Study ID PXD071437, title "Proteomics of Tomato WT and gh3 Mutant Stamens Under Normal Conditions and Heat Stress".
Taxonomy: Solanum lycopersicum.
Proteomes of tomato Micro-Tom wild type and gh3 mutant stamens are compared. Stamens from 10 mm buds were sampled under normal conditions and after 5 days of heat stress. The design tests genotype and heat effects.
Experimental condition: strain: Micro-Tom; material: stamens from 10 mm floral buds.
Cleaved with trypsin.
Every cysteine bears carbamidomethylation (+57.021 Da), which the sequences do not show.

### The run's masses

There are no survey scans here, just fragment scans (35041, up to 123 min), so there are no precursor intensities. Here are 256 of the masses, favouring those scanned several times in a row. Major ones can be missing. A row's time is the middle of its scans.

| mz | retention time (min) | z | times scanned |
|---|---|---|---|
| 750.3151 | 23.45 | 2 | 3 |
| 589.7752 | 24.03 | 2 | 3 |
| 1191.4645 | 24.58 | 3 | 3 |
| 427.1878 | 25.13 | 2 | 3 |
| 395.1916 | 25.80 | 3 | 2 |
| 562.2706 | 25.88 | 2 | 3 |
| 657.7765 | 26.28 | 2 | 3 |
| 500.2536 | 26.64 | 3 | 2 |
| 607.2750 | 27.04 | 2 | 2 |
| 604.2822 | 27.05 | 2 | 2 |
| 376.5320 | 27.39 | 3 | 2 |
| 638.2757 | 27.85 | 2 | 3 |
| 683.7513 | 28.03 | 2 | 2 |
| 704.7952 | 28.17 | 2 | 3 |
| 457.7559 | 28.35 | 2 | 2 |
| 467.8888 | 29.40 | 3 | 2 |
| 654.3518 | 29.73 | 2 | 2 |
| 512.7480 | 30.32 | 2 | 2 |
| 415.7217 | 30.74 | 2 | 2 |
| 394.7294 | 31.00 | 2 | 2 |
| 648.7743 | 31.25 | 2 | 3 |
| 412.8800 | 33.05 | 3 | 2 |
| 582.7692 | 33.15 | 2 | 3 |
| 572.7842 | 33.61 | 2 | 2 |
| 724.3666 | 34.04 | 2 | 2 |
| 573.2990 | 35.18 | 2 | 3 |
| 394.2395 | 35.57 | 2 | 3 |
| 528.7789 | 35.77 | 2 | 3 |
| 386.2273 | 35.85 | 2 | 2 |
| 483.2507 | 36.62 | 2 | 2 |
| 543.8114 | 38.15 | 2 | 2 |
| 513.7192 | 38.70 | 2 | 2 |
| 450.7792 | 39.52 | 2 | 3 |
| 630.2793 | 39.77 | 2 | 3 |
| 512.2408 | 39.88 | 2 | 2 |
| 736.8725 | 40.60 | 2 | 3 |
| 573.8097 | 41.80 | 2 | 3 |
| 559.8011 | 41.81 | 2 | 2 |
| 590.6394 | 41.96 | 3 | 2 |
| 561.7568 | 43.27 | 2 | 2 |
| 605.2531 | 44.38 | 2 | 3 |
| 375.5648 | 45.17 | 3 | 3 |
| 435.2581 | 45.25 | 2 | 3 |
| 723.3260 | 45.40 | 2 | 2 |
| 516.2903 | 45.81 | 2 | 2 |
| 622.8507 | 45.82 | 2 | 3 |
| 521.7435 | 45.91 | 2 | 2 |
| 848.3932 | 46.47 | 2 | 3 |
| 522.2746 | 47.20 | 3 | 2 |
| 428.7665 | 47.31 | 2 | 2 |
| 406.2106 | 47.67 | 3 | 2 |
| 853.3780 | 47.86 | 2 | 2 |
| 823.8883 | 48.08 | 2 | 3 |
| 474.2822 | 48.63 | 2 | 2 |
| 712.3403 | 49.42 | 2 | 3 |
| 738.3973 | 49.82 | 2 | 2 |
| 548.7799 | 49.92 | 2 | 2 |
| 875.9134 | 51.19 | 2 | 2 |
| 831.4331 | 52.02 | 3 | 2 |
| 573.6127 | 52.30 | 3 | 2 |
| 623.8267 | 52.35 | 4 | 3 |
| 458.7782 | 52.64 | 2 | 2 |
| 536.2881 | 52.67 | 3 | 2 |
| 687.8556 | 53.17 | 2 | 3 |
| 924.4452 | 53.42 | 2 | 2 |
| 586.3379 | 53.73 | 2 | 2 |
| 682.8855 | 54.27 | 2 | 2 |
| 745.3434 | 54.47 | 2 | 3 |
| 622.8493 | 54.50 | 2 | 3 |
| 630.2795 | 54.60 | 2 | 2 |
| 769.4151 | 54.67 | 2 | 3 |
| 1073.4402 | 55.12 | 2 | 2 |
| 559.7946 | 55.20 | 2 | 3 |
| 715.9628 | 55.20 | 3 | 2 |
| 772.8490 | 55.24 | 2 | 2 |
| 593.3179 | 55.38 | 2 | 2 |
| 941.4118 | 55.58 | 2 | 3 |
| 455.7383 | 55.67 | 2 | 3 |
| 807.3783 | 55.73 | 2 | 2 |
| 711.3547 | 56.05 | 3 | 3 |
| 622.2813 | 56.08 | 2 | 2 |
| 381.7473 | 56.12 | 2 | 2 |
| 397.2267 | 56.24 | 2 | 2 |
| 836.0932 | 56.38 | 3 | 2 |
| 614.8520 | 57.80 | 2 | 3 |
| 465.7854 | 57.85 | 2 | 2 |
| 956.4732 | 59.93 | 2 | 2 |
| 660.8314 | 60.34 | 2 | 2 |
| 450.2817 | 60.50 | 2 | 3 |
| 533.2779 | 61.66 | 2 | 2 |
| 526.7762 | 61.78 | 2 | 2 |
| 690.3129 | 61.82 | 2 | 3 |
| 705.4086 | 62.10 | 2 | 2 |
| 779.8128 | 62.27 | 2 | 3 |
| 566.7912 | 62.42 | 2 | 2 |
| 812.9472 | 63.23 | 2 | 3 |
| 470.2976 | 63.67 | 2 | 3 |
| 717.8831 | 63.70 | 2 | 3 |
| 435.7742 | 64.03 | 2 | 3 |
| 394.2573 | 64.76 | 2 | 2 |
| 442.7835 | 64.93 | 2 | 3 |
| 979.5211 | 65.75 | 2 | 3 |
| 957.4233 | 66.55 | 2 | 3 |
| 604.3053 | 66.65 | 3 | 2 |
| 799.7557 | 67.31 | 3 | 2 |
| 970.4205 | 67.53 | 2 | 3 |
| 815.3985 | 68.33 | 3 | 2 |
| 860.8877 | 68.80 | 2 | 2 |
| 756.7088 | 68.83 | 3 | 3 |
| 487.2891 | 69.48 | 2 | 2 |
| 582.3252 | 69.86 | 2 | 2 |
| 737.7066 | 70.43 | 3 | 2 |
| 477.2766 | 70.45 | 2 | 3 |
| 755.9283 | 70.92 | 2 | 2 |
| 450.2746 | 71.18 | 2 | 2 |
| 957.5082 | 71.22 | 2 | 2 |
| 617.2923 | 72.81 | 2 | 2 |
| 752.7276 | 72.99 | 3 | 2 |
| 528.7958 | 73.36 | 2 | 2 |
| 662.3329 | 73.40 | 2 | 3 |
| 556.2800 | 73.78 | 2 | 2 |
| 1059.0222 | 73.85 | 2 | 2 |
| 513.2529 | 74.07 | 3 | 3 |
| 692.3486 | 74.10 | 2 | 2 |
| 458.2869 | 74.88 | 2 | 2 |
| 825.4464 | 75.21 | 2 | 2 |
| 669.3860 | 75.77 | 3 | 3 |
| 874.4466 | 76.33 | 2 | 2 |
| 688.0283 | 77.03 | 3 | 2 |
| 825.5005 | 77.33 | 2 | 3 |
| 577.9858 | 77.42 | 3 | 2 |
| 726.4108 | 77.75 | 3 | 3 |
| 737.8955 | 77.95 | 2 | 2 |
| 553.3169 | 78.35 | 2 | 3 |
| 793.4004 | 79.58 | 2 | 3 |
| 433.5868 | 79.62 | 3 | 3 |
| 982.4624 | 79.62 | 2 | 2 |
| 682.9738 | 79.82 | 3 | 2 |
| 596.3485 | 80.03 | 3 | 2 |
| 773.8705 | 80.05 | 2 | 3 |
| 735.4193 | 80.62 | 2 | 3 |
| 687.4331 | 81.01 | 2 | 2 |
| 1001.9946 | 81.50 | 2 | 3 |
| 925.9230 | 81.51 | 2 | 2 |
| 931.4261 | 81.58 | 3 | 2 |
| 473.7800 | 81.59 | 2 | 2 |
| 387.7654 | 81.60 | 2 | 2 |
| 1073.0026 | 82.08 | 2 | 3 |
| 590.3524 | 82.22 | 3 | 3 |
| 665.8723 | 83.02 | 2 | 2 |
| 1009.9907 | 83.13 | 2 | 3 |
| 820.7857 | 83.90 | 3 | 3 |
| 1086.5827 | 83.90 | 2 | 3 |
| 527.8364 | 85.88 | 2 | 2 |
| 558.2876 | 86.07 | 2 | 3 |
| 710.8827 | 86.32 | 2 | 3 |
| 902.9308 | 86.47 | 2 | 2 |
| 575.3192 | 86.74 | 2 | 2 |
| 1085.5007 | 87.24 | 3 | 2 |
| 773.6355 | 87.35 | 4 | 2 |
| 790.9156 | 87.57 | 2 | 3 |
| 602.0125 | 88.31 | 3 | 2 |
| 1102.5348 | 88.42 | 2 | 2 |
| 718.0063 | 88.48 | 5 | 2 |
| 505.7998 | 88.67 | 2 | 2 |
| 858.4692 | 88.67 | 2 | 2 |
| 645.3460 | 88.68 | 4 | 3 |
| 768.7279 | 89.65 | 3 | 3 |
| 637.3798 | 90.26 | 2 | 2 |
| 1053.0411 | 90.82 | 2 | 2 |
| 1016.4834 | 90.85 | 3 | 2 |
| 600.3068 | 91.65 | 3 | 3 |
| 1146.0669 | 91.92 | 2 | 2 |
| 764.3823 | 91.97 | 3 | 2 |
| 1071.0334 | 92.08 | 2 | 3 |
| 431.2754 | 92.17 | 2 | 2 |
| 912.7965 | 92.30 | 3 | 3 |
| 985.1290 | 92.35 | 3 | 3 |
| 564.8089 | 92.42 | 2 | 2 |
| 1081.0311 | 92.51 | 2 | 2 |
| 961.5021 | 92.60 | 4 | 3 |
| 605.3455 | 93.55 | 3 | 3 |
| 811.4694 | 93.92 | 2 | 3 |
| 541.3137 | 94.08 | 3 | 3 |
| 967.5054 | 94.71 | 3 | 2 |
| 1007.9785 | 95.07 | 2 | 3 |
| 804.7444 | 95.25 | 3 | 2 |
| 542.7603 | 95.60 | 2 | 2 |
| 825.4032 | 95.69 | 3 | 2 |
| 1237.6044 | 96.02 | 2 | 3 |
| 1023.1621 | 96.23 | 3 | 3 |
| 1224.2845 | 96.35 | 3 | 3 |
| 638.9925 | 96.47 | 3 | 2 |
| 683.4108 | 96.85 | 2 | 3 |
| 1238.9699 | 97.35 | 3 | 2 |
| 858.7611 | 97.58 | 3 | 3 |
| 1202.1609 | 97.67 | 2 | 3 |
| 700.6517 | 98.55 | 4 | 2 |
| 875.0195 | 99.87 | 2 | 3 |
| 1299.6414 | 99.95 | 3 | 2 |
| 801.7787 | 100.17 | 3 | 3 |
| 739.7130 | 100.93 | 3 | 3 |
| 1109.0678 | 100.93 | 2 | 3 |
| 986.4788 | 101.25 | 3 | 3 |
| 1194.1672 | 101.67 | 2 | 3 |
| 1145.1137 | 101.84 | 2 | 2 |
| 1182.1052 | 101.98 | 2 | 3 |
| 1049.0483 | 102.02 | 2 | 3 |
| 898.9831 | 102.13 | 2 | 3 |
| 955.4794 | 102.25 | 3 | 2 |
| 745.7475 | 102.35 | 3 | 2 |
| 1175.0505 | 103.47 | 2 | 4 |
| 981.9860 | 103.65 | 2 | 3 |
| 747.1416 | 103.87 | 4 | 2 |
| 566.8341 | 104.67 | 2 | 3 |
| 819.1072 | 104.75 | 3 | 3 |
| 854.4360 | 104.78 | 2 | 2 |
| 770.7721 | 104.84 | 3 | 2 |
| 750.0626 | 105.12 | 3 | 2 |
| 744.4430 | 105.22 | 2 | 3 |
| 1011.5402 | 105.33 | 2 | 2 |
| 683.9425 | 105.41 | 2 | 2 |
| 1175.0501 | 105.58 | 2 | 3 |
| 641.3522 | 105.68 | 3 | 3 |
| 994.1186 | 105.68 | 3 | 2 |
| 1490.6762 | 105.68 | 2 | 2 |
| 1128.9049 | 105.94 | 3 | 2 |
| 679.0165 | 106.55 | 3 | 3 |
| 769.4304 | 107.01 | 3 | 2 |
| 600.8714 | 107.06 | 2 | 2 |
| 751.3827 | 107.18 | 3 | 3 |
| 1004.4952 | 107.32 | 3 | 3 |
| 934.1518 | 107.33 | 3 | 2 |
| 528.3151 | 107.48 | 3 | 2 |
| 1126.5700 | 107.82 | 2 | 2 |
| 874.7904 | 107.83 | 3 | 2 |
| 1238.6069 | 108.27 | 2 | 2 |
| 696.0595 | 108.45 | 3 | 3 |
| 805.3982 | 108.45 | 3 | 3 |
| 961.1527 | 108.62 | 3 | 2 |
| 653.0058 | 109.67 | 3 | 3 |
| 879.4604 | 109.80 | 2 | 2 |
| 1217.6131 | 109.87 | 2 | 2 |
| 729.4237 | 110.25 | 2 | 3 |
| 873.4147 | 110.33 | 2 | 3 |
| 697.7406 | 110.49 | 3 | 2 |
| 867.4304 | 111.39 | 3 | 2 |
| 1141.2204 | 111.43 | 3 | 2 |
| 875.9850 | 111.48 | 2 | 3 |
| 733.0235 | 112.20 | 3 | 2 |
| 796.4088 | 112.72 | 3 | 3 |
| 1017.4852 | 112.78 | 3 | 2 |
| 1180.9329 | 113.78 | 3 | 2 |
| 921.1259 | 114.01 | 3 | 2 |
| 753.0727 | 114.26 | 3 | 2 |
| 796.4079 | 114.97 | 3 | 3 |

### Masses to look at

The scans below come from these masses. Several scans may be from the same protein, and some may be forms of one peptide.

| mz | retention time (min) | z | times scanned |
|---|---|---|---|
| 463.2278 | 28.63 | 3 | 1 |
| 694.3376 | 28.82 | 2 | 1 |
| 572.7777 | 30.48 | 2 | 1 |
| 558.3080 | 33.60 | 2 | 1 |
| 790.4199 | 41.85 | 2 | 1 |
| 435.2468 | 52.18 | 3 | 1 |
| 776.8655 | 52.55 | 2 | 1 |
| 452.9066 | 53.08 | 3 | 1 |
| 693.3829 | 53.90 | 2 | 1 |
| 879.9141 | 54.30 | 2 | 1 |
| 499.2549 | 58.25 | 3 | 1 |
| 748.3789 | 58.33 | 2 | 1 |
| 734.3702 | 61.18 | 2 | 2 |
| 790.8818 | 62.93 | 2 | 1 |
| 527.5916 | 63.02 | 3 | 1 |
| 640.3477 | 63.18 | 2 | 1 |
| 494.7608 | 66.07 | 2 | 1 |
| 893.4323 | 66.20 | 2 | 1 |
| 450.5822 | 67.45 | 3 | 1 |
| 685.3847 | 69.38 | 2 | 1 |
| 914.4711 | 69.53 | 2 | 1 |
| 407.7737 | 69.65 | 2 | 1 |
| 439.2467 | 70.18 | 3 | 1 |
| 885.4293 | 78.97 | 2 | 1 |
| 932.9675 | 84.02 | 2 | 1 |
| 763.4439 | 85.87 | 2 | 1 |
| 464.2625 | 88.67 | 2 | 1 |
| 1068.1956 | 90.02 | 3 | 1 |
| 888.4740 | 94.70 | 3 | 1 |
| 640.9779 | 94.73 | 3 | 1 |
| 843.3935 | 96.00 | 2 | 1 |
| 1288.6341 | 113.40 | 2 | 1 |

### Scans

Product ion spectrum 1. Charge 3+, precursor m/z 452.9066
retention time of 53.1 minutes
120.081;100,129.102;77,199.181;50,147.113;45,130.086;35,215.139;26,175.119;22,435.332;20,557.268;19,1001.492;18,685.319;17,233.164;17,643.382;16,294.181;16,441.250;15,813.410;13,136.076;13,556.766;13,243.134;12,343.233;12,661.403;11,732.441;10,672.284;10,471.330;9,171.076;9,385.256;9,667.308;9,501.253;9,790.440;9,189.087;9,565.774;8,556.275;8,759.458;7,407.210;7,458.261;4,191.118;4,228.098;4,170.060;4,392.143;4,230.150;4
Peptide: IIESTKEDFFK (very strong, 99%)
Protein: Aminotransferase class I/classII large domain-containing protein (LOC101252470, A0A3Q7JDC4)
Explained peaks:
- 120.08: imm F
- 129.10: y1-H2O
- 130.09: y1-NH3
- 147.11: y1
- 171.08: int ST-H2O
- 189.09: int ST
- 199.18: a2
- 215.14: int IE-CO
- 230.15: int TK
- 243.13: int IE
- 294.18: y2
- 392.14: int EDF
- 407.21: y6++
- 441.25: y3
- 501.25: y8++
- 556.28: y4
- 556.77: y9-H2O++
- 565.77: y9++
- 667.31: y5-H2O
- 685.32: y5
- 813.41: y6
- 1001.49: y8

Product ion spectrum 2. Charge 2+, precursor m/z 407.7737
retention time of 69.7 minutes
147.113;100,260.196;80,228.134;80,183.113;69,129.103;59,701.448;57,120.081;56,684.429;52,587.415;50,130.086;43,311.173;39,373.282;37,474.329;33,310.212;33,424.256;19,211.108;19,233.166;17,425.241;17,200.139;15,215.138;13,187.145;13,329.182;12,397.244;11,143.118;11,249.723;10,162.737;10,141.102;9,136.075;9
Peptide: LNLTLLK (moderate, 65%); INLTILK (very weak, 30%)
These differ only by I and L, which have the same mass.
Protein: Aminotransferase class I/classII large domain-containing protein (LOC101252470, A0A3Q7JDC4)
Explained peaks (top candidate):
- 129.10: y1-H2O
- 130.09: y1-NH3
- 147.11: y1
- 187.15: int LT-CO
- 200.14: a2
- 211.11: b2-NH3
- 215.14: int LT
- 228.13: b2
- 260.20: y2
- 311.17: int NLT-H2O
- 329.18: int NLT
- 373.28: y3
- 424.26: b4-H2O
- 425.24: b4-NH3
- 474.33: y4
- 587.42: y5
- 684.43: y6-NH3
- 701.45: y6

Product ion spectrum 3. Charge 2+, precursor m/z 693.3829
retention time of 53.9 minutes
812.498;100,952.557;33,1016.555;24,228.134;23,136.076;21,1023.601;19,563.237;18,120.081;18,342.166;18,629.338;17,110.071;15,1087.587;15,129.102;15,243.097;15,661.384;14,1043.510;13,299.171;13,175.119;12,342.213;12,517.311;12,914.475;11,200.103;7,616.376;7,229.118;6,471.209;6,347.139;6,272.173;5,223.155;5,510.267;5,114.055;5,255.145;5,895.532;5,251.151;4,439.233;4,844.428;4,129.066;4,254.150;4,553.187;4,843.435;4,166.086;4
Peptide: AGVAAGM[Oxidation]PVVGLATR (very strong, 99%)
Protein: Haloacid dehalogenase-like hydrolase domain-containing protein Sgpp (LOC101258396, A0A3Q7HU67)
Explained peaks:
- 129.07: b2
- 175.12: y1
- 200.10: int AAG
- 228.13: b3
- 299.17: b4
- 347.14: int AAGM[Oxidation]
- 510.27: b7-CH4SO
- 517.31: y5
- 616.38: y6
- 661.38: precursor-CH4SO++
- 812.50: y8
- 895.53: y9-CH4SO
- 952.56: y10-CH4SO
- 1016.56: y10
- 1087.59: y11

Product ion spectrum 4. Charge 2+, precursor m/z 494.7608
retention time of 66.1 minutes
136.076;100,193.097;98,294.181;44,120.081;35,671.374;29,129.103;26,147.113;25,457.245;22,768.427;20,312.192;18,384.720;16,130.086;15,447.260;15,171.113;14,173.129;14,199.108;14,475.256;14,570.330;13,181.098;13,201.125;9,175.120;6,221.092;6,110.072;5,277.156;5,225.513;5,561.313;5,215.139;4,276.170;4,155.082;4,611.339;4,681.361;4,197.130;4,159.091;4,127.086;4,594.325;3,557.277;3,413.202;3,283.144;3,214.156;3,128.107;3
Peptide: GYPTLYFK (very strong, 99%)
Protein: Protein disulfide-isomerase (A0A3Q7GX88)
Explained peaks:
- 120.08: imm F
- 129.10: y1-H2O
- 130.09: y1-NH3
- 136.08: imm Y
- 147.11: y1
- 171.11: int PT-CO
- 181.10: int PT-H2O
- 193.10: a2
- 197.13: int TL-H2O
- 199.11: int PT
- 215.14: int TL
- 221.09: b2
- 276.17: y2-H2O
- 277.16: y2-NH3
- 294.18: y2
- 312.19: int PTL
- 384.72: y6++
- 457.25: y3
- 475.26: int YPTL
- 570.33: y4
- 671.37: y5
- 768.43: y6

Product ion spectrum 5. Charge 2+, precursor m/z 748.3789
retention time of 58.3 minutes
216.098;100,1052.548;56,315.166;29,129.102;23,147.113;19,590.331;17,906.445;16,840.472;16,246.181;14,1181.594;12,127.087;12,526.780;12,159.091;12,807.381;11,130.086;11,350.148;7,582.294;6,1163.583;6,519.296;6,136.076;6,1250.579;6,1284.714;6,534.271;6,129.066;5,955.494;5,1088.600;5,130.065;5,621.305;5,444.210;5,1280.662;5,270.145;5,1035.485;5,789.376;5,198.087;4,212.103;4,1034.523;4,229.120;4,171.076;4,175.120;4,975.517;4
Peptide: TNVEPDHIASWVK (very strong, 99%)
Protein: Protein disulfide-isomerase (A0A3Q7GX88)
Explained peaks:
- 129.10: y1-H2O
- 130.09: y1-NH3
- 147.11: y1
- 159.09: imm W
- 198.09: b2-H2O
- 216.10: b2
- 229.12: int VE
- 246.18: y2
- 315.17: b3
- 350.15: int PDH
- 444.21: b4
- 519.30: y4
- 526.78: y9++
- 534.27: int PDHIA
- 582.29: y10-H2O++
- 590.33: y5
- 840.47: y7
- 955.49: y8
- 1052.55: y9
- 1163.58: y10-H2O
- 1181.59: y10
- 1250.58: b11
- 1280.66: y11

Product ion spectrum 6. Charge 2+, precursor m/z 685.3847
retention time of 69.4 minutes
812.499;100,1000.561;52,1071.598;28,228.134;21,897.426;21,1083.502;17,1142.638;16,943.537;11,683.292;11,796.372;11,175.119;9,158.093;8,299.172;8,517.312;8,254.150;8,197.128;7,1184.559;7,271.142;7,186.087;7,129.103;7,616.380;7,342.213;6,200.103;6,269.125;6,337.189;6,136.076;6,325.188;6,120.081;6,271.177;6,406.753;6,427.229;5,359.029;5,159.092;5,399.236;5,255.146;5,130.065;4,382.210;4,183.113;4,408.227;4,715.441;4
Relative to scan 3, this peptide measures about 16.00 Da lighter. Shared peaks include scan 3's b3, b4, y1, y5, y6 and y8. Shifted by that mass: that scan's y10 to 1000.56, y11 to 1071.60.
Peptide: AGVAAGMPVVGLATR (very strong, 99%)
Protein: Haloacid dehalogenase-like hydrolase domain-containing protein Sgpp (LOC101258396, A0A3Q7HU67)
Explained peaks:
- 158.09: y1-NH3
- 175.12: y1
- 197.13: int PV
- 200.10: int AAG
- 228.13: b3
- 271.18: a4
- 299.17: b4
- 399.24: a6
- 406.75: y8++
- 427.23: b6
- 517.31: y5
- 616.38: y6
- 715.44: y7
- 812.50: y8
- 943.54: y9
- 1000.56: y10
- 1071.60: y11
- 1142.64: y12

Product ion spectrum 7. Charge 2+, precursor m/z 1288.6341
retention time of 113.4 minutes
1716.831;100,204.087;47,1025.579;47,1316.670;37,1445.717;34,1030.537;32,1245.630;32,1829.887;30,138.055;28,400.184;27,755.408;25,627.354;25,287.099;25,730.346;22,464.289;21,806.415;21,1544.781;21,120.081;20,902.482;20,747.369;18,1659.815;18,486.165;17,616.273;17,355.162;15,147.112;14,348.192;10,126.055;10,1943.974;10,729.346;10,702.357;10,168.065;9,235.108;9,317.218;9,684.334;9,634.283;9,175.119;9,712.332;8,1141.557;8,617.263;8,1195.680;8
Peptide: GNDISFLIGDVEASQGAFQYFGLK (very strong, 99%)
Protein: Protein disulfide-isomerase (A0A3Q7GX88)
Explained peaks:
- 120.08: imm F
- 147.11: y1
- 235.11: int SF
- 287.10: b3
- 317.22: y3
- 348.19: int ISF
- 400.18: b4
- 464.29: y4
- 616.27: b6-H2O
- 617.26: b6-NH3
- 627.35: y5
- 634.28: b6
- 730.35: b7-NH3
- 747.37: b7
- 755.41: y6
- 902.48: y7
- 1030.54: y9
- 1141.56: y10-NH3
- 1245.63: y11
- 1316.67: y12
- 1445.72: y13
- 1544.78: y14
- 1659.82: y15
- 1716.83: y16
- 1829.89: y17

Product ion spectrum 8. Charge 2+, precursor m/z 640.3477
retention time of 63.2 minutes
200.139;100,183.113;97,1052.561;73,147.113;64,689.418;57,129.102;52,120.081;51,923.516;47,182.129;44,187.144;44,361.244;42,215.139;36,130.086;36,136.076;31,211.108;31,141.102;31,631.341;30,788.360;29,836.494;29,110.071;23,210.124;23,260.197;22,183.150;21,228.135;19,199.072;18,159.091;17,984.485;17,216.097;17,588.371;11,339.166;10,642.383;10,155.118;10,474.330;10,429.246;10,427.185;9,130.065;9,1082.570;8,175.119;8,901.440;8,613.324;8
Peptide: QVESFTNITIK (very strong, 99%)
Protein: Aminotransferase class I/classII large domain-containing protein (LOC101252470, A0A3Q7JDC4)
Explained peaks:
- 120.08: imm F
- 129.10: y1-H2O
- 130.09: y1-NH3
- 147.11: y1
- 187.14: int IT-CO
- 200.14: a2
- 210.12: b2-H2O
- 211.11: b2-NH3
- 215.14: int IT
- 216.10: int TN
- 228.14: b2
- 260.20: y2
- 339.17: b3-H2O
- 361.24: y3
- 427.19: b4-NH3
- 474.33: y4
- 588.37: y5
- 631.34: precursor-H2O++
- 689.42: y6
- 788.36: b7-H2O
- 836.49: y7
- 901.44: b8-H2O
- 923.52: y8
- 1052.56: y9

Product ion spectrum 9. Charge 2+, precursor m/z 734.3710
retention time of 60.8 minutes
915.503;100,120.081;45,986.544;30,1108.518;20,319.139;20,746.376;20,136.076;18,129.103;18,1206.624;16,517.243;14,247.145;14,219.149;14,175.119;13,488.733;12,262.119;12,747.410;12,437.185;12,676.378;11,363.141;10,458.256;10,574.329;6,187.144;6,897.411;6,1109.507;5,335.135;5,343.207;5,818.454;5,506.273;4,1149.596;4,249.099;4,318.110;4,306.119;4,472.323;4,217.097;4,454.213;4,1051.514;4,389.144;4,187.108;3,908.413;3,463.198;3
Peptide: FNGYAPAAGIYPAR (very strong, 99%)
Protein: Aminotransferase class I/classII large domain-containing protein (A0A3Q7ICE0)
Explained peaks:
- 120.08: imm F
- 136.08: imm Y
- 175.12: y1
- 262.12: b2
- 319.14: b3
- 335.14: int NGY
- 343.21: y3
- 458.26: y9++
- 506.27: y4
- 676.38: y6
- 747.41: y7
- 818.45: y8
- 915.50: y9
- 986.54: y10
- 1108.52: b11-NH3
- 1149.60: y11
- 1206.62: y12

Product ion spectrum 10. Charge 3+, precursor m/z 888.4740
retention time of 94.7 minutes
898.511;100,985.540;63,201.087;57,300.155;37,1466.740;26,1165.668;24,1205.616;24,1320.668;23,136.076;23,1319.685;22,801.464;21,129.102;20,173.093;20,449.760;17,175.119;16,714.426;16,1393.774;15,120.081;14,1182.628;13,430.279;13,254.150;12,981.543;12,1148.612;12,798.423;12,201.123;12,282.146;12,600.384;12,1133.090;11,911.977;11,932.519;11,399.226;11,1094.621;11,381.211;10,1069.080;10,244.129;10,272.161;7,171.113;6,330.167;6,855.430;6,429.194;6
Peptide: EAVVESLLLDKFNGYSPSNGLAIAR (very strong, 99%)
Protein: Aminotransferase class I/classII large domain-containing protein (LOC101252470, A0A3Q7JDC4)
Explained peaks:
- 120.08: imm F
- 136.08: imm Y
- 171.11: int AV
- 173.09: a2
- 175.12: y1
- 201.09: b2
- 201.12: int SL
- 244.13: int DK
- 272.16: a3
- 282.15: b3-H2O
- 300.16: b3
- 330.17: int ESL
- 381.21: b4-H2O
- 399.23: b4
- 430.28: y4
- 449.76: y9++
- 600.38: y6
- 714.43: y7
- 801.46: y8
- 855.43: y16++
- 898.51: y9
- 911.98: y17++
- 985.54: y10
- 1133.09: y21++
- 1148.61: y11
- 1182.63: y22++
- 1205.62: y12
- 1319.69: y13
- 1466.74: y14

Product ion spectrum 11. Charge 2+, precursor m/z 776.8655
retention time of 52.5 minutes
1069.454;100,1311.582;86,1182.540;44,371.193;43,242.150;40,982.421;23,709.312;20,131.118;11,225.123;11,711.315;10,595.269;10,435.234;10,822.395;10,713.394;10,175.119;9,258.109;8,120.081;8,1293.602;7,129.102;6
Peptide: IQEISCINCPYR (very strong, 99%)
Protein: Aminotransferase class I/classII large domain-containing protein (LOC101252470, A0A3Q7JDC4)
Explained peaks:
- 175.12: y1
- 225.12: b2-NH3
- 242.15: b2
- 258.11: int QE
- 371.19: b3
- 435.23: y3
- 595.27: y4
- 709.31: y5
- 711.32: y11-H2O++
- 822.40: y6
- 982.42: y7
- 1069.45: y8
- 1182.54: y9
- 1311.58: y10

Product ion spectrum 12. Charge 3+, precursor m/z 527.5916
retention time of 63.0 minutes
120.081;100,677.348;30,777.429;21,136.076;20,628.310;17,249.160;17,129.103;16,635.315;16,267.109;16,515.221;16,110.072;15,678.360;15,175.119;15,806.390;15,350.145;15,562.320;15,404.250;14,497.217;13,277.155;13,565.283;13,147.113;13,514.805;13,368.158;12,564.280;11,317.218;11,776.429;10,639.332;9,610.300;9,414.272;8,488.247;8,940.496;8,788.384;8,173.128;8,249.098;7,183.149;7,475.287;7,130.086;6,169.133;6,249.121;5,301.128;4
Peptide: EHTFIFEDSASGIK (very strong, 99%)
Protein: Haloacid dehalogenase-like hydrolase domain-containing protein Sgpp (LOC101258396, A0A3Q7HU67)
Explained peaks:
- 110.07: imm H
- 120.08: imm F
- 129.10: y1-H2O
- 130.09: y1-NH3
- 147.11: y1
- 249.10: b2-H2O
- 249.12: int TF
- 267.11: b2
- 317.22: y3
- 350.15: b3-H2O
- 368.16: b3
- 404.25: y4
- 475.29: y5
- 497.22: b4-H2O
- 515.22: b4
- 562.32: y6
- 610.30: b5-H2O
- 628.31: b5
- 677.35: y7
- 788.38: y8-H2O
- 806.39: y8

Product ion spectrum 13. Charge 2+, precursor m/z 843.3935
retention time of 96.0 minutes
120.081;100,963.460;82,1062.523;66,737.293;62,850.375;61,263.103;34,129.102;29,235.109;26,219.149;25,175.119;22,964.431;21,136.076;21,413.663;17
Peptide: DFFDVVIIGSECER (strong, 90%)
Protein: Haloacid dehalogenase-like hydrolase domain-containing protein Sgpp (LOC101258396, A0A3Q7HU67)
Explained peaks:
- 120.08: imm F
- 175.12: y1
- 235.11: a2
- 263.10: b2
- 737.29: y6
- 850.38: y7
- 963.46: y8
- 1062.52: y9

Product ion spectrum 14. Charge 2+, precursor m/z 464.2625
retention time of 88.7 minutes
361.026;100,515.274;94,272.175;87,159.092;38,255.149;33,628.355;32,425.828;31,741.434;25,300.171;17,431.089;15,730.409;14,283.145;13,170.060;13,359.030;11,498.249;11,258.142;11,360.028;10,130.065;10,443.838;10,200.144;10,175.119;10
Peptide: WLIPGWR (very strong, 99%)
Protein: Aminotransferase class I/classII large domain-containing protein (LOC101252470, A0A3Q7JDC4)
Explained peaks:
- 159.09: imm W
- 175.12: y1
- 258.14: y4++
- 272.18: a2
- 300.17: b2
- 498.25: y4-NH3
- 515.27: y4
- 628.36: y5
- 741.43: y6

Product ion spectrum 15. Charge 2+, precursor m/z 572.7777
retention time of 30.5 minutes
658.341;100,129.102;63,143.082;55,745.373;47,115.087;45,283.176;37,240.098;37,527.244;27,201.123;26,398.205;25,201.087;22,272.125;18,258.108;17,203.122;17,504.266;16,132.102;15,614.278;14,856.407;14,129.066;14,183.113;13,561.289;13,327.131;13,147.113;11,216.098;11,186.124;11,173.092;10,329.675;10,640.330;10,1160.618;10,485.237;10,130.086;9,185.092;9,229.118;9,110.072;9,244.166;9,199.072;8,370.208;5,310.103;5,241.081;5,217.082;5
Peptide: AAEQSPGKDEL (very strong, 99%)
Protein: Protein disulfide-isomerase (A0A3Q7GX88)
Explained peaks:
- 115.09: a2
- 132.10: y1
- 143.08: b2
- 173.09: int AE-CO
- 185.09: int SP
- 186.12: int GK
- 201.09: int AE
- 216.10: int QS
- 240.10: int EQ-H2O
- 258.11: int EQ
- 272.13: b3
- 283.18: int PGK
- 329.68: y6++
- 370.21: int SPGK
- 398.21: int PGKD
- 504.27: y4
- 527.24: int PGKDE
- 561.29: y5
- 640.33: y6-H2O
- 658.34: y6
- 745.37: y7
- 856.41: y8-NH3

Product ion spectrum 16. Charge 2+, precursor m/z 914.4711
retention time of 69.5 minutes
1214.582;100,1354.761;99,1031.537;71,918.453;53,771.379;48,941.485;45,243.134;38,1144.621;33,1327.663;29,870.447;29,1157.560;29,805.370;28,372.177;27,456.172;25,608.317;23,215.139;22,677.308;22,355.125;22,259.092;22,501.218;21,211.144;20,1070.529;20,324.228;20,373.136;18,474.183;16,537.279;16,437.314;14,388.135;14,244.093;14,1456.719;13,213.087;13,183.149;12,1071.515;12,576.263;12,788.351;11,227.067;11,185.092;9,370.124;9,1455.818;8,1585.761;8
Peptide: EDQTPLIIIQTNEGEK (very strong, 99%)
Protein: Protein disulfide-isomerase (A0A3Q7GX88)
Explained peaks:
- 183.15: int PL-CO
- 211.14: int PL
- 227.07: b2-H2O
- 244.09: int DQ
- 324.23: int PLI
- 355.13: b3-H2O
- 373.14: b3
- 437.31: int PLII
- 456.17: b4-H2O
- 474.18: b4
- 576.26: y5
- 677.31: y6
- 805.37: y7
- 918.45: y8
- 1031.54: y9
- 1144.62: y10
- 1354.76: y12
- 1455.82: y13

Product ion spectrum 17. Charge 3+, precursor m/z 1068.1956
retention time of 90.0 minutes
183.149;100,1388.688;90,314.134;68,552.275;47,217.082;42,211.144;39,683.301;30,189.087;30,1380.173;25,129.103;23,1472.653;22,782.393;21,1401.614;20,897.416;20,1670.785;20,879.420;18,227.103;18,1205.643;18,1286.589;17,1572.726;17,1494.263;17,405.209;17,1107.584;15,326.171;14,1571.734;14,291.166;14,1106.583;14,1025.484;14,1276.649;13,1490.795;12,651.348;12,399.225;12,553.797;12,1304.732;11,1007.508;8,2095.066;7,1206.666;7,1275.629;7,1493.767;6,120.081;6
Peptide: SEPIPEVNNEPVKVVVADNFQDMVFNSGK (very strong, 99%)
Protein: Protein disulfide-isomerase (A0A3Q7GX88)
Explained peaks:
- 120.08: imm F
- 129.10: y1-H2O
- 183.15: int PI-CO
- 189.09: a2
- 211.14: int PI
- 217.08: b2
- 227.10: int EP
- 291.17: y3
- 314.13: b3
- 326.17: y6++
- 405.21: y4
- 552.28: y5
- 651.35: y6
- 683.30: int PEVNNE
- 782.39: y7
- 879.42: y8-H2O
- 897.42: y8
- 1007.51: b19-NH3++
- 1025.48: y9
- 1275.63: y23++
- 1286.59: y11
- 1380.17: y25-NH3++
- 1388.69: y25++
- 1401.61: y12
- 1472.65: y13
- 1493.77: y27++
- 1494.26: y27++ 13C
- 1571.73: y14
- 1572.73: y14 13C
- 1670.79: y15

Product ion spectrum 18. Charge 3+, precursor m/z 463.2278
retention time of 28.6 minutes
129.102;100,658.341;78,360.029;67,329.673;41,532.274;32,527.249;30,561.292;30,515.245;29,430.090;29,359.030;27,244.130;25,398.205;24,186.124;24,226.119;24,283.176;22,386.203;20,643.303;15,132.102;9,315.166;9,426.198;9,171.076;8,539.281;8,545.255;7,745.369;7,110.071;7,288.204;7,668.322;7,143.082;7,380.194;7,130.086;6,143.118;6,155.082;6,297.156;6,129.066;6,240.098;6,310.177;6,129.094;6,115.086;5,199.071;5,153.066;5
Compared with scan 15, the neutral mass is about 243.12 Da heavier. Shared peaks include scan 15's y1, y5, y6, y6++ and y7. Moved by the same mass: scan 15's b2 to 386.20 (b4 here), b3 to 515.25 (b5 here).
Peptide: DKAAEQSPGKDEL (very strong, 99%)
Protein: Protein disulfide-isomerase (A0A3Q7GX88)
Explained peaks:
- 132.10: y1
- 226.12: b2-H2O
- 244.13: b2
- 283.18: int PGK
- 297.16: b3-H2O
- 315.17: b3
- 329.67: y6++
- 386.20: b4
- 398.21: int PGKD
- 515.25: b5
- 527.25: int PGKDE
- 561.29: y5
- 643.30: b6
- 658.34: y6
- 745.37: y7

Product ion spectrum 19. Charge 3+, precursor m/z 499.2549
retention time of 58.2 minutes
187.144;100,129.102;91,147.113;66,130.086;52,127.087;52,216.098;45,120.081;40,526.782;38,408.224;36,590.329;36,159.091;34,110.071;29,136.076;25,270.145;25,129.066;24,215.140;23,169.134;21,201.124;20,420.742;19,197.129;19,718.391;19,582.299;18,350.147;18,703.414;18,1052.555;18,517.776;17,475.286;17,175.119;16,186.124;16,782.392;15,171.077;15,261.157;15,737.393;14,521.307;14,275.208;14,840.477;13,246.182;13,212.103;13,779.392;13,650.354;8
Same neutral mass as scan 5, at another charge and at about the same time. Shared peaks include scan 5's b2, y1, y2, y5, y7, y9 and y9++.
Peptide: TNVEPDHIASWVK (very strong, 99%)
Protein: Protein disulfide-isomerase (A0A3Q7GX88)
Explained peaks:
- 110.07: imm H
- 129.10: y1-H2O
- 130.09: y1-NH3
- 147.11: y1
- 159.09: imm W
- 216.10: b2
- 246.18: y2
- 350.15: int PDH
- 420.74: y7++
- 517.78: y9-H2O++
- 526.78: y9++
- 582.30: y10-H2O++
- 590.33: y5
- 703.41: y6
- 840.48: y7
- 1052.56: y9

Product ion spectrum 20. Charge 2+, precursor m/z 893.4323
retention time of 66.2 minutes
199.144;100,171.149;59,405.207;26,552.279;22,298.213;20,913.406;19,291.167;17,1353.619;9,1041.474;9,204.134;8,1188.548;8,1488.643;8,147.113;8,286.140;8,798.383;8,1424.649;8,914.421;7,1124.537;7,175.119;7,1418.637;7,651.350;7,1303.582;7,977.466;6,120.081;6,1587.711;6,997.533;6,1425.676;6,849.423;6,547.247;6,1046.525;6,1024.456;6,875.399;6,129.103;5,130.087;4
Relative to scan 17, this peptide measures about 1416.71 Da lighter. Recurring here: scan 17's y3, y4, y5 and y6.
Peptide: VVVADNFQDM[Oxidation]VFNSGK (strong, 90%)
Protein: Protein disulfide-isomerase (A0A3Q7GX88)
Explained peaks:
- 120.08: imm F
- 129.10: y1-H2O
- 130.09: y1-NH3
- 147.11: y1
- 171.15: a2
- 199.14: b2
- 204.13: y2
- 286.14: int VAD
- 291.17: y3
- 298.21: b3
- 405.21: y4
- 552.28: y5
- 651.35: y6
- 798.38: y7
- 913.41: y8
- 977.47: y9-CH4SO
- 1041.47: y9
- 1124.54: y10-CH4SO
- 1424.65: y13-CH4SO
- 1488.64: y13
- 1587.71: y14

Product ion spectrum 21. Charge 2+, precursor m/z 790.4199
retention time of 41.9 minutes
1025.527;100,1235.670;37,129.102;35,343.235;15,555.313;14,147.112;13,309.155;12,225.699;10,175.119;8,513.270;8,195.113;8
Peptide: KSEPIPEVNNEPVK (strong, 90%)
Protein: Protein disulfide-isomerase (A0A3Q7GX88)
Explained peaks:
- 129.10: y1-H2O
- 147.11: y1
- 343.24: y3
- 513.27: y9++
- 555.31: b5
- 1025.53: y9
- 1235.67: y11

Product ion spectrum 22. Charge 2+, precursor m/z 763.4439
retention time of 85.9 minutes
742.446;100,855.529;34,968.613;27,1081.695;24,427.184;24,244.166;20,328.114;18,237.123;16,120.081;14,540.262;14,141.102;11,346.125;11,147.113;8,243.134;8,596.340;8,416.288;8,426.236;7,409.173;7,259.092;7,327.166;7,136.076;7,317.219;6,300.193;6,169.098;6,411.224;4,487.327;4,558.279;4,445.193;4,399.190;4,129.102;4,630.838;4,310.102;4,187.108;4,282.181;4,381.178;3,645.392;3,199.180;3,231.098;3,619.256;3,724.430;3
Peptide: EESVLLLPGTAVGLK (very strong, 99%)
Protein: Aminotransferase class I/classII large domain-containing protein (LOC101252470, A0A3Q7JDC4)
Explained peaks:
- 129.10: y1-H2O
- 147.11: y1
- 169.10: int SV-H2O
- 187.11: int SV
- 231.10: a2
- 259.09: b2
- 300.19: y3-NH3
- 317.22: y3
- 327.17: int PGTA
- 328.11: b3-H2O
- 346.13: b3
- 416.29: y4
- 426.24: int PGTAV
- 427.18: b4-H2O
- 445.19: b4
- 487.33: y5
- 540.26: b5-H2O
- 558.28: b5
- 645.39: y7
- 724.43: y8-H2O
- 742.45: y8
- 855.53: y9
- 968.61: y10
- 1081.70: y11

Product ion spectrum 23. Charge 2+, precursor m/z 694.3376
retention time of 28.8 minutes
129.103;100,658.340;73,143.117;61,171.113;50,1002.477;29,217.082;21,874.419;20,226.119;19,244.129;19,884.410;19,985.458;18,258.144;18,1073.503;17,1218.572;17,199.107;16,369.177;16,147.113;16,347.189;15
Peptide: DKAAEQSPGKDEL (strong, 90%)
Protein: Protein disulfide-isomerase (A0A3Q7GX88)
Explained peaks:
- 226.12: b2-H2O
- 244.13: b2
- 369.18: b4-NH3
- 658.34: y6
- 884.41: b9
- 1002.48: y9
- 1073.50: y10

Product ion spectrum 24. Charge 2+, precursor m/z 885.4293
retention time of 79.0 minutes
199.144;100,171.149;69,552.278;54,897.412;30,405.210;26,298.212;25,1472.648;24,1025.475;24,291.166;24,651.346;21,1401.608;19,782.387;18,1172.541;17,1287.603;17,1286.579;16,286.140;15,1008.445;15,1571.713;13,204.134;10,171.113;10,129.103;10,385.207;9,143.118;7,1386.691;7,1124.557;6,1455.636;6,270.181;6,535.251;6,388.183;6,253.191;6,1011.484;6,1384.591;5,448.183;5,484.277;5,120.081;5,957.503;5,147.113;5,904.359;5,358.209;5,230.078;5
Compared with scan 20, the neutral mass is about 16.01 Da lighter. Shared peaks include scan 20's b2, b3, y1, y2, y3, y4, y5 and y6. Moved by the same mass: that scan's y7 to 782.39, y8 to 897.41, y9 to 1025.48, y13 to 1472.65, y14 to 1571.71.
Peptide: VVVADNFQDMVFNSGK (very strong, 99%)
Protein: Protein disulfide-isomerase (A0A3Q7GX88)
Explained peaks:
- 120.08: imm F
- 129.10: y1-H2O
- 143.12: int VA-CO
- 147.11: y1
- 171.11: int VA
- 171.15: a2
- 199.14: b2
- 204.13: y2
- 230.08: int DN
- 270.18: int VVA
- 286.14: int VAD
- 291.17: y3
- 298.21: b3
- 385.21: int VVAD
- 388.18: y4-NH3
- 405.21: y4
- 448.18: int ADNF
- 484.28: b5
- 535.25: y5-NH3
- 552.28: y5
- 651.35: y6
- 782.39: y7
- 897.41: y8
- 1008.45: y9-NH3
- 1025.48: y9
- 1172.54: y10
- 1286.58: y11
- 1384.59: y12-NH3
- 1401.61: y12
- 1472.65: y13
- 1571.71: y14

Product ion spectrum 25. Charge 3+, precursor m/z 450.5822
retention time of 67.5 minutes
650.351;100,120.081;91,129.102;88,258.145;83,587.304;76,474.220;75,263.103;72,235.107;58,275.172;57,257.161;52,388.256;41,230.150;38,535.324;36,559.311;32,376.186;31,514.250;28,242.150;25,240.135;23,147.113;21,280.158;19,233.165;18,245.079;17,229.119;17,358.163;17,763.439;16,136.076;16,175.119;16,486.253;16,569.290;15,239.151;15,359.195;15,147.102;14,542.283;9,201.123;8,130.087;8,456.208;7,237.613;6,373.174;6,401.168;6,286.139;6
Peptide: TKEDIIDFIQK (very strong, 99%)
Protein: Protein disulfide-isomerase (A0A3Q7GX88)
Explained peaks:
- 120.08: imm F
- 129.10: y1-H2O
- 130.09: y1-NH3
- 147.11: y1
- 201.12: int DI-CO
- 229.12: int DI
- 230.15: b2
- 235.11: int DF-CO
- 237.61: b4++
- 242.15: int IQ
- 245.08: int ED
- 257.16: y2-H2O
- 258.15: y2-NH3
- 263.10: int DF
- 275.17: y2
- 358.16: int EDI
- 359.20: b3
- 373.17: int KED
- 376.19: int IDF
- 388.26: y3
- 456.21: b4-H2O
- 474.22: b4
- 486.25: int KEDI
- 535.32: y4
- 559.31: a5
- 569.29: b5-H2O
- 587.30: b5
- 650.35: y5
- 763.44: y6

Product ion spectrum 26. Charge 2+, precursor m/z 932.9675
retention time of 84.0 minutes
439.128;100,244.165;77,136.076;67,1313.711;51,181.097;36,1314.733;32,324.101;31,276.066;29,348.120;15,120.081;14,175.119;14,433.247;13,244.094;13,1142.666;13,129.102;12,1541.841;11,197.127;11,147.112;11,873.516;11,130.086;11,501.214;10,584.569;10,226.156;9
Peptide: YCDIGGGPATFIQAAVPK (strong, 90%)
Protein: Aminotransferase class I/classII large domain-containing protein (LOC101252470, A0A3Q7JDC4)
Explained peaks:
- 120.08: imm F
- 129.10: y1-H2O
- 130.09: y1-NH3
- 136.08: imm Y
- 147.11: y1
- 197.13: int VP
- 226.16: y2-H2O
- 244.17: y2
- 276.07: int CD
- 324.10: b2
- 433.25: int ATFI
- 439.13: b3
- 873.52: y8
- 1142.67: y11
- 1313.71: y14
- 1541.84: y16

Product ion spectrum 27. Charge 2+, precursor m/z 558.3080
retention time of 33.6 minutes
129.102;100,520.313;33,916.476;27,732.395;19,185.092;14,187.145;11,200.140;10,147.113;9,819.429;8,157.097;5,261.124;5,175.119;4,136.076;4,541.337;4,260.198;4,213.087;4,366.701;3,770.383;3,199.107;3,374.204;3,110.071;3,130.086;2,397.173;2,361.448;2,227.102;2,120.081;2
Peptide: AKPSPDPYLK (very strong, 99%)
Protein: Haloacid dehalogenase-like hydrolase domain-containing protein Sgpp (LOC101258396, A0A3Q7HU67)
Explained peaks:
- 129.10: y1-H2O
- 130.09: y1-NH3
- 136.08: imm Y
- 147.11: y1
- 157.10: int PS-CO
- 185.09: int PS
- 200.14: b2
- 213.09: int PD
- 260.20: y2
- 261.12: int PY
- 366.70: y6++
- 397.17: int PSPD
- 520.31: y4
- 732.40: y6
- 819.43: y7
- 916.48: y8

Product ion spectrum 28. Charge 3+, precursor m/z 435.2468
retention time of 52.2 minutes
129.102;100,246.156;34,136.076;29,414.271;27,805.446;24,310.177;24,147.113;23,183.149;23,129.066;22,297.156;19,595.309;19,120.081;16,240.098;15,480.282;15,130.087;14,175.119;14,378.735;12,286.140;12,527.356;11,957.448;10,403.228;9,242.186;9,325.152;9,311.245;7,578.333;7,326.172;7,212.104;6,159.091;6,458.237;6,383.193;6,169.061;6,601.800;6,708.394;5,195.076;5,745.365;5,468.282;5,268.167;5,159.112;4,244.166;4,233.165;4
Peptide: EQLKPIDGLYK (very strong, 99%)
Protein: Haloacid dehalogenase-like hydrolase domain-containing protein Sgpp (LOC101258396, A0A3Q7HU67)
Explained peaks:
- 129.10: y1-H2O
- 130.09: y1-NH3
- 136.08: imm Y
- 147.11: y1
- 240.10: b2-H2O
- 286.14: int IDG
- 310.18: y2
- 326.17: int PID
- 383.19: int PIDG
- 403.23: y7++
- 480.28: y4
- 578.33: b5-H2O
- 595.31: y5
- 708.39: y6
- 805.45: y7

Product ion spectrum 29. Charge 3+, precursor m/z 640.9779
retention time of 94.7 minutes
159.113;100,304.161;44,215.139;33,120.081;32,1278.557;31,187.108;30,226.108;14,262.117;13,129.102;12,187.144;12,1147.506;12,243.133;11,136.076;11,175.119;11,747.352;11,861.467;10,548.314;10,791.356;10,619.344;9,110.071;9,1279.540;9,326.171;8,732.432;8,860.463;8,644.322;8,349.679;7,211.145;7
Peptide: SVLETIMENLKEDDER (strong, 90%)
Protein: Aminotransferase class I/classII large domain-containing protein (A0A3Q7ICE0)
Explained peaks:
- 159.11: a2
- 175.12: y1
- 187.11: b2
- 187.14: int TI-CO
- 215.14: int TI
- 243.13: int LE
- 304.16: y2
- 791.36: y6
- 1147.51: y9
- 1278.56: y10

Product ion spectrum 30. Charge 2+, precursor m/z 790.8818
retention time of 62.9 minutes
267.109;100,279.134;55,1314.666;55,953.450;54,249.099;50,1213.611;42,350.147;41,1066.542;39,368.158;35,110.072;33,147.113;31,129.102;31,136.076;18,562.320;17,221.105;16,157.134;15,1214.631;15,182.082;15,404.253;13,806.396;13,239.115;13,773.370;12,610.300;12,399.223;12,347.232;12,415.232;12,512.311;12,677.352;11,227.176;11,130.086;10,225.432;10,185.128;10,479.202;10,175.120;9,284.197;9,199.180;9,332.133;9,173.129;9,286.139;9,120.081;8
The same neutral mass as scan 12, at another charge and at about the same time. The peaks in common include scan 12's b2, b3, y1, y4, y6, y7 and y8.
Peptide: EHTFIFEDSASGIK (very strong, 99%)
Protein: Haloacid dehalogenase-like hydrolase domain-containing protein Sgpp (LOC101258396, A0A3Q7HU67)
Explained peaks:
- 110.07: imm H
- 120.08: imm F
- 129.10: y1-H2O
- 130.09: y1-NH3
- 147.11: y1
- 239.12: a2
- 249.10: b2-H2O
- 267.11: b2
- 350.15: b3-H2O
- 368.16: b3
- 404.25: y4
- 562.32: y6
- 610.30: b5-H2O
- 677.35: y7
- 806.40: y8
- 953.45: y9
- 1066.54: y10
- 1213.61: y11
- 1314.67: y12

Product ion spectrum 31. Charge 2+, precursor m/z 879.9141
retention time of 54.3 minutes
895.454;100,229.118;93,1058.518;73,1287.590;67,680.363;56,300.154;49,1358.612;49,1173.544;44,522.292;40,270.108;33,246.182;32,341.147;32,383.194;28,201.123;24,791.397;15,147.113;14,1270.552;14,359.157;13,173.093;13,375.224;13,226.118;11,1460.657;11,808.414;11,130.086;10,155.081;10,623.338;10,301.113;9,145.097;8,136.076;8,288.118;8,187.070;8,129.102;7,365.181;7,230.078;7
Peptide: LDATANDYSQGTFEVK (very strong, 99%)
Protein: Protein disulfide-isomerase (A0A3Q7GX88)
Explained peaks:
- 129.10: y1-H2O
- 130.09: y1-NH3
- 136.08: imm Y
- 145.10: int AT-CO
- 147.11: y1
- 155.08: int AT-H2O
- 173.09: int AT
- 187.07: int DA
- 201.12: a2
- 229.12: b2
- 230.08: int ND
- 246.18: y2
- 270.11: int DAT-H2O
- 288.12: int DAT
- 300.15: b3
- 301.11: int AND
- 359.16: int DATA
- 375.22: y3
- 383.19: b4-H2O
- 522.29: y4
- 623.34: y5
- 680.36: y6
- 791.40: y7-NH3
- 808.41: y7
- 895.45: y8
- 1058.52: y9
- 1173.54: y10
- 1270.55: y11-NH3
- 1287.59: y11
- 1358.61: y12

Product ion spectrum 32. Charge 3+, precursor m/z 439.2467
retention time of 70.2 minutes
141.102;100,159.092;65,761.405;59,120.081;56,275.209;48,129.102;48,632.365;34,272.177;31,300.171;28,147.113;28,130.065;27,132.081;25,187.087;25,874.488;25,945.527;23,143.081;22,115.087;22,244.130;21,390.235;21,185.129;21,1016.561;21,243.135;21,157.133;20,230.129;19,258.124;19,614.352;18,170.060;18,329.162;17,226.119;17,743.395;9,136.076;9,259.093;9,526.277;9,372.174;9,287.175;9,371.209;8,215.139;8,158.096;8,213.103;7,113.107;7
Peptide: LWAALEEIDKK (very strong, 98%)
Protein: Haloacid dehalogenase-like hydrolase domain-containing protein Sgpp (LOC101258396, A0A3Q7HU67)
Explained peaks:
- 115.09: int AA-CO
- 129.10: y1-H2O
- 143.08: int AA
- 147.11: y1
- 157.13: int AL-CO
- 159.09: imm W
- 185.13: int AL
- 215.14: int LE-CO
- 230.13: int WA-CO
- 243.14: int LE
- 244.13: int DK
- 258.12: int WA
- 259.09: int EE
- 272.18: a2
- 275.21: y2
- 300.17: b2
- 329.16: int WAA
- 371.21: b3
- 372.17: int LEE
- 390.24: y3
- 614.35: y5-H2O
- 632.37: y5
- 743.40: y6-H2O
- 761.41: y6
- 874.49: y7
- 945.53: y8
- 1016.56: y9

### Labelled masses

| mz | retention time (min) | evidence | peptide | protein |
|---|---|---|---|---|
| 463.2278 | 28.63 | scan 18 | DKAAEQSPGKDEL | Protein disulfide-isomerase (A0A3Q7GX88) |
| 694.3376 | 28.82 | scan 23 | DKAAEQSPGKDEL | Protein disulfide-isomerase (A0A3Q7GX88) |
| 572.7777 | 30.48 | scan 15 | AAEQSPGKDEL | Protein disulfide-isomerase (A0A3Q7GX88) |
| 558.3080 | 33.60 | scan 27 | AKPSPDPYLK | Haloacid dehalogenase-like hydrolase domain-containing protein Sgpp (A0A3Q7HU67) |
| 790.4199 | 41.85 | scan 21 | KSEPIPEVNNEPVK | Protein disulfide-isomerase (A0A3Q7GX88) |
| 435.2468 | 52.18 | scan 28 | EQLKPIDGLYK | Haloacid dehalogenase-like hydrolase domain-containing protein Sgpp (A0A3Q7HU67) |
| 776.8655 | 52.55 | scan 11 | IQEISCINCPYR | Aminotransferase class I/classII large domain-containing protein (A0A3Q7JDC4) |
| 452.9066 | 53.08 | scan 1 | IIESTKEDFFK | Aminotransferase class I/classII large domain-containing protein (A0A3Q7JDC4) |
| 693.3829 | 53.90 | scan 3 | AGVAAGM[Oxidation]PVVGLATR | Haloacid dehalogenase-like hydrolase domain-containing protein Sgpp (A0A3Q7HU67) |
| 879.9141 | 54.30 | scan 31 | LDATANDYSQGTFEVK | Protein disulfide-isomerase (A0A3Q7GX88) |
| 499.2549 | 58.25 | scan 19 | TNVEPDHIASWVK | Protein disulfide-isomerase (A0A3Q7GX88) |
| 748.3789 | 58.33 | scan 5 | TNVEPDHIASWVK | Protein disulfide-isomerase (A0A3Q7GX88) |
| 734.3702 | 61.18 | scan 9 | FNGYAPAAGIYPAR | Aminotransferase class I/classII large domain-containing protein (A0A3Q7ICE0) |
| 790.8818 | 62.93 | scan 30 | EHTFIFEDSASGIK | Haloacid dehalogenase-like hydrolase domain-containing protein Sgpp (A0A3Q7HU67) |
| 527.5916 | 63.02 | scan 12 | EHTFIFEDSASGIK | Haloacid dehalogenase-like hydrolase domain-containing protein Sgpp (A0A3Q7HU67) |
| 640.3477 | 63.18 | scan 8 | QVESFTNITIK | Aminotransferase class I/classII large domain-containing protein (A0A3Q7JDC4) |
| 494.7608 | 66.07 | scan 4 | GYPTLYFK | Protein disulfide-isomerase (A0A3Q7GX88) |
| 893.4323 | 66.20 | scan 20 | VVVADNFQDM[Oxidation]VFNSGK | Protein disulfide-isomerase (A0A3Q7GX88) |
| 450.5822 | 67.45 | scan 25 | TKEDIIDFIQK | Protein disulfide-isomerase (A0A3Q7GX88) |
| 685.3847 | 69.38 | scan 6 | AGVAAGMPVVGLATR | Haloacid dehalogenase-like hydrolase domain-containing protein Sgpp (A0A3Q7HU67) |
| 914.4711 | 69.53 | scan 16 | EDQTPLIIIQTNEGEK | Protein disulfide-isomerase (A0A3Q7GX88) |
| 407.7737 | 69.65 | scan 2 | LNLTLLK (I or L uncertain) | Aminotransferase class I/classII large domain-containing protein (A0A3Q7JDC4) |
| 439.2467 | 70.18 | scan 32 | LWAALEEIDKK | Haloacid dehalogenase-like hydrolase domain-containing protein Sgpp (A0A3Q7HU67) |
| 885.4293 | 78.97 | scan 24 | VVVADNFQDMVFNSGK | Protein disulfide-isomerase (A0A3Q7GX88) |
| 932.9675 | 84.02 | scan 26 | YCDIGGGPATFIQAAVPK | Aminotransferase class I/classII large domain-containing protein (A0A3Q7JDC4) |
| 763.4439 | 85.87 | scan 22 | EESVLLLPGTAVGLK | Aminotransferase class I/classII large domain-containing protein (A0A3Q7JDC4) |
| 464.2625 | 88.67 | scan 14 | WLIPGWR | Aminotransferase class I/classII large domain-containing protein (A0A3Q7JDC4) |
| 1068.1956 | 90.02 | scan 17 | SEPIPEVNNEPVKVVVADNFQDMVFNSGK | Protein disulfide-isomerase (A0A3Q7GX88) |
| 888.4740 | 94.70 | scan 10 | EAVVESLLLDKFNGYSPSNGLAIAR | Aminotransferase class I/classII large domain-containing protein (A0A3Q7JDC4) |
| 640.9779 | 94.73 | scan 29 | SVLETIMENLKEDDER | Aminotransferase class I/classII large domain-containing protein (A0A3Q7ICE0) |
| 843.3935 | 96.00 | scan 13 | DFFDVVIIGSECER | Haloacid dehalogenase-like hydrolase domain-containing protein Sgpp (A0A3Q7HU67) |
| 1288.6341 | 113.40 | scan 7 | GNDISFLIGDVEASQGAFQYFGLK | Protein disulfide-isomerase (A0A3Q7GX88) |

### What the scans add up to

- Scans 1, 2, 8, 10, 11, 14, 22 and 26: 8 peptides of Aminotransferase class I/classII large domain-containing protein (LOC101252470, A0A3Q7JDC4). These scans cover residues 16-26, 67-91, 255-261, 286-314, 331-342, 353-359 and 374-388 of its 423 residues.
- Scans 3, 6, 12, 13, 27, 28, 30 and 32: 6 peptides of Haloacid dehalogenase-like hydrolase domain-containing protein Sgpp (LOC101258396, A0A3Q7HU67). These scans cover residues 104-114, 148-171, 181-209 and 232-242 of its 250 residues.
- Scans 4, 5, 7, 15, 16, 17, 18, 19, 20, 21, 23, 24, 25 and 31: 11 peptides of Protein disulfide-isomerase (A0A3Q7GX88). These scans cover residues 298-337, 341-353, 365-394, 456-479, 493-503 and 506-518 of its 518 residues.
- Scans 9 and 29: 2 peptides of Aminotransferase class I/classII large domain-containing protein (A0A3Q7ICE0). These scans cover residues 37-52 and 87-100 of its 239 residues.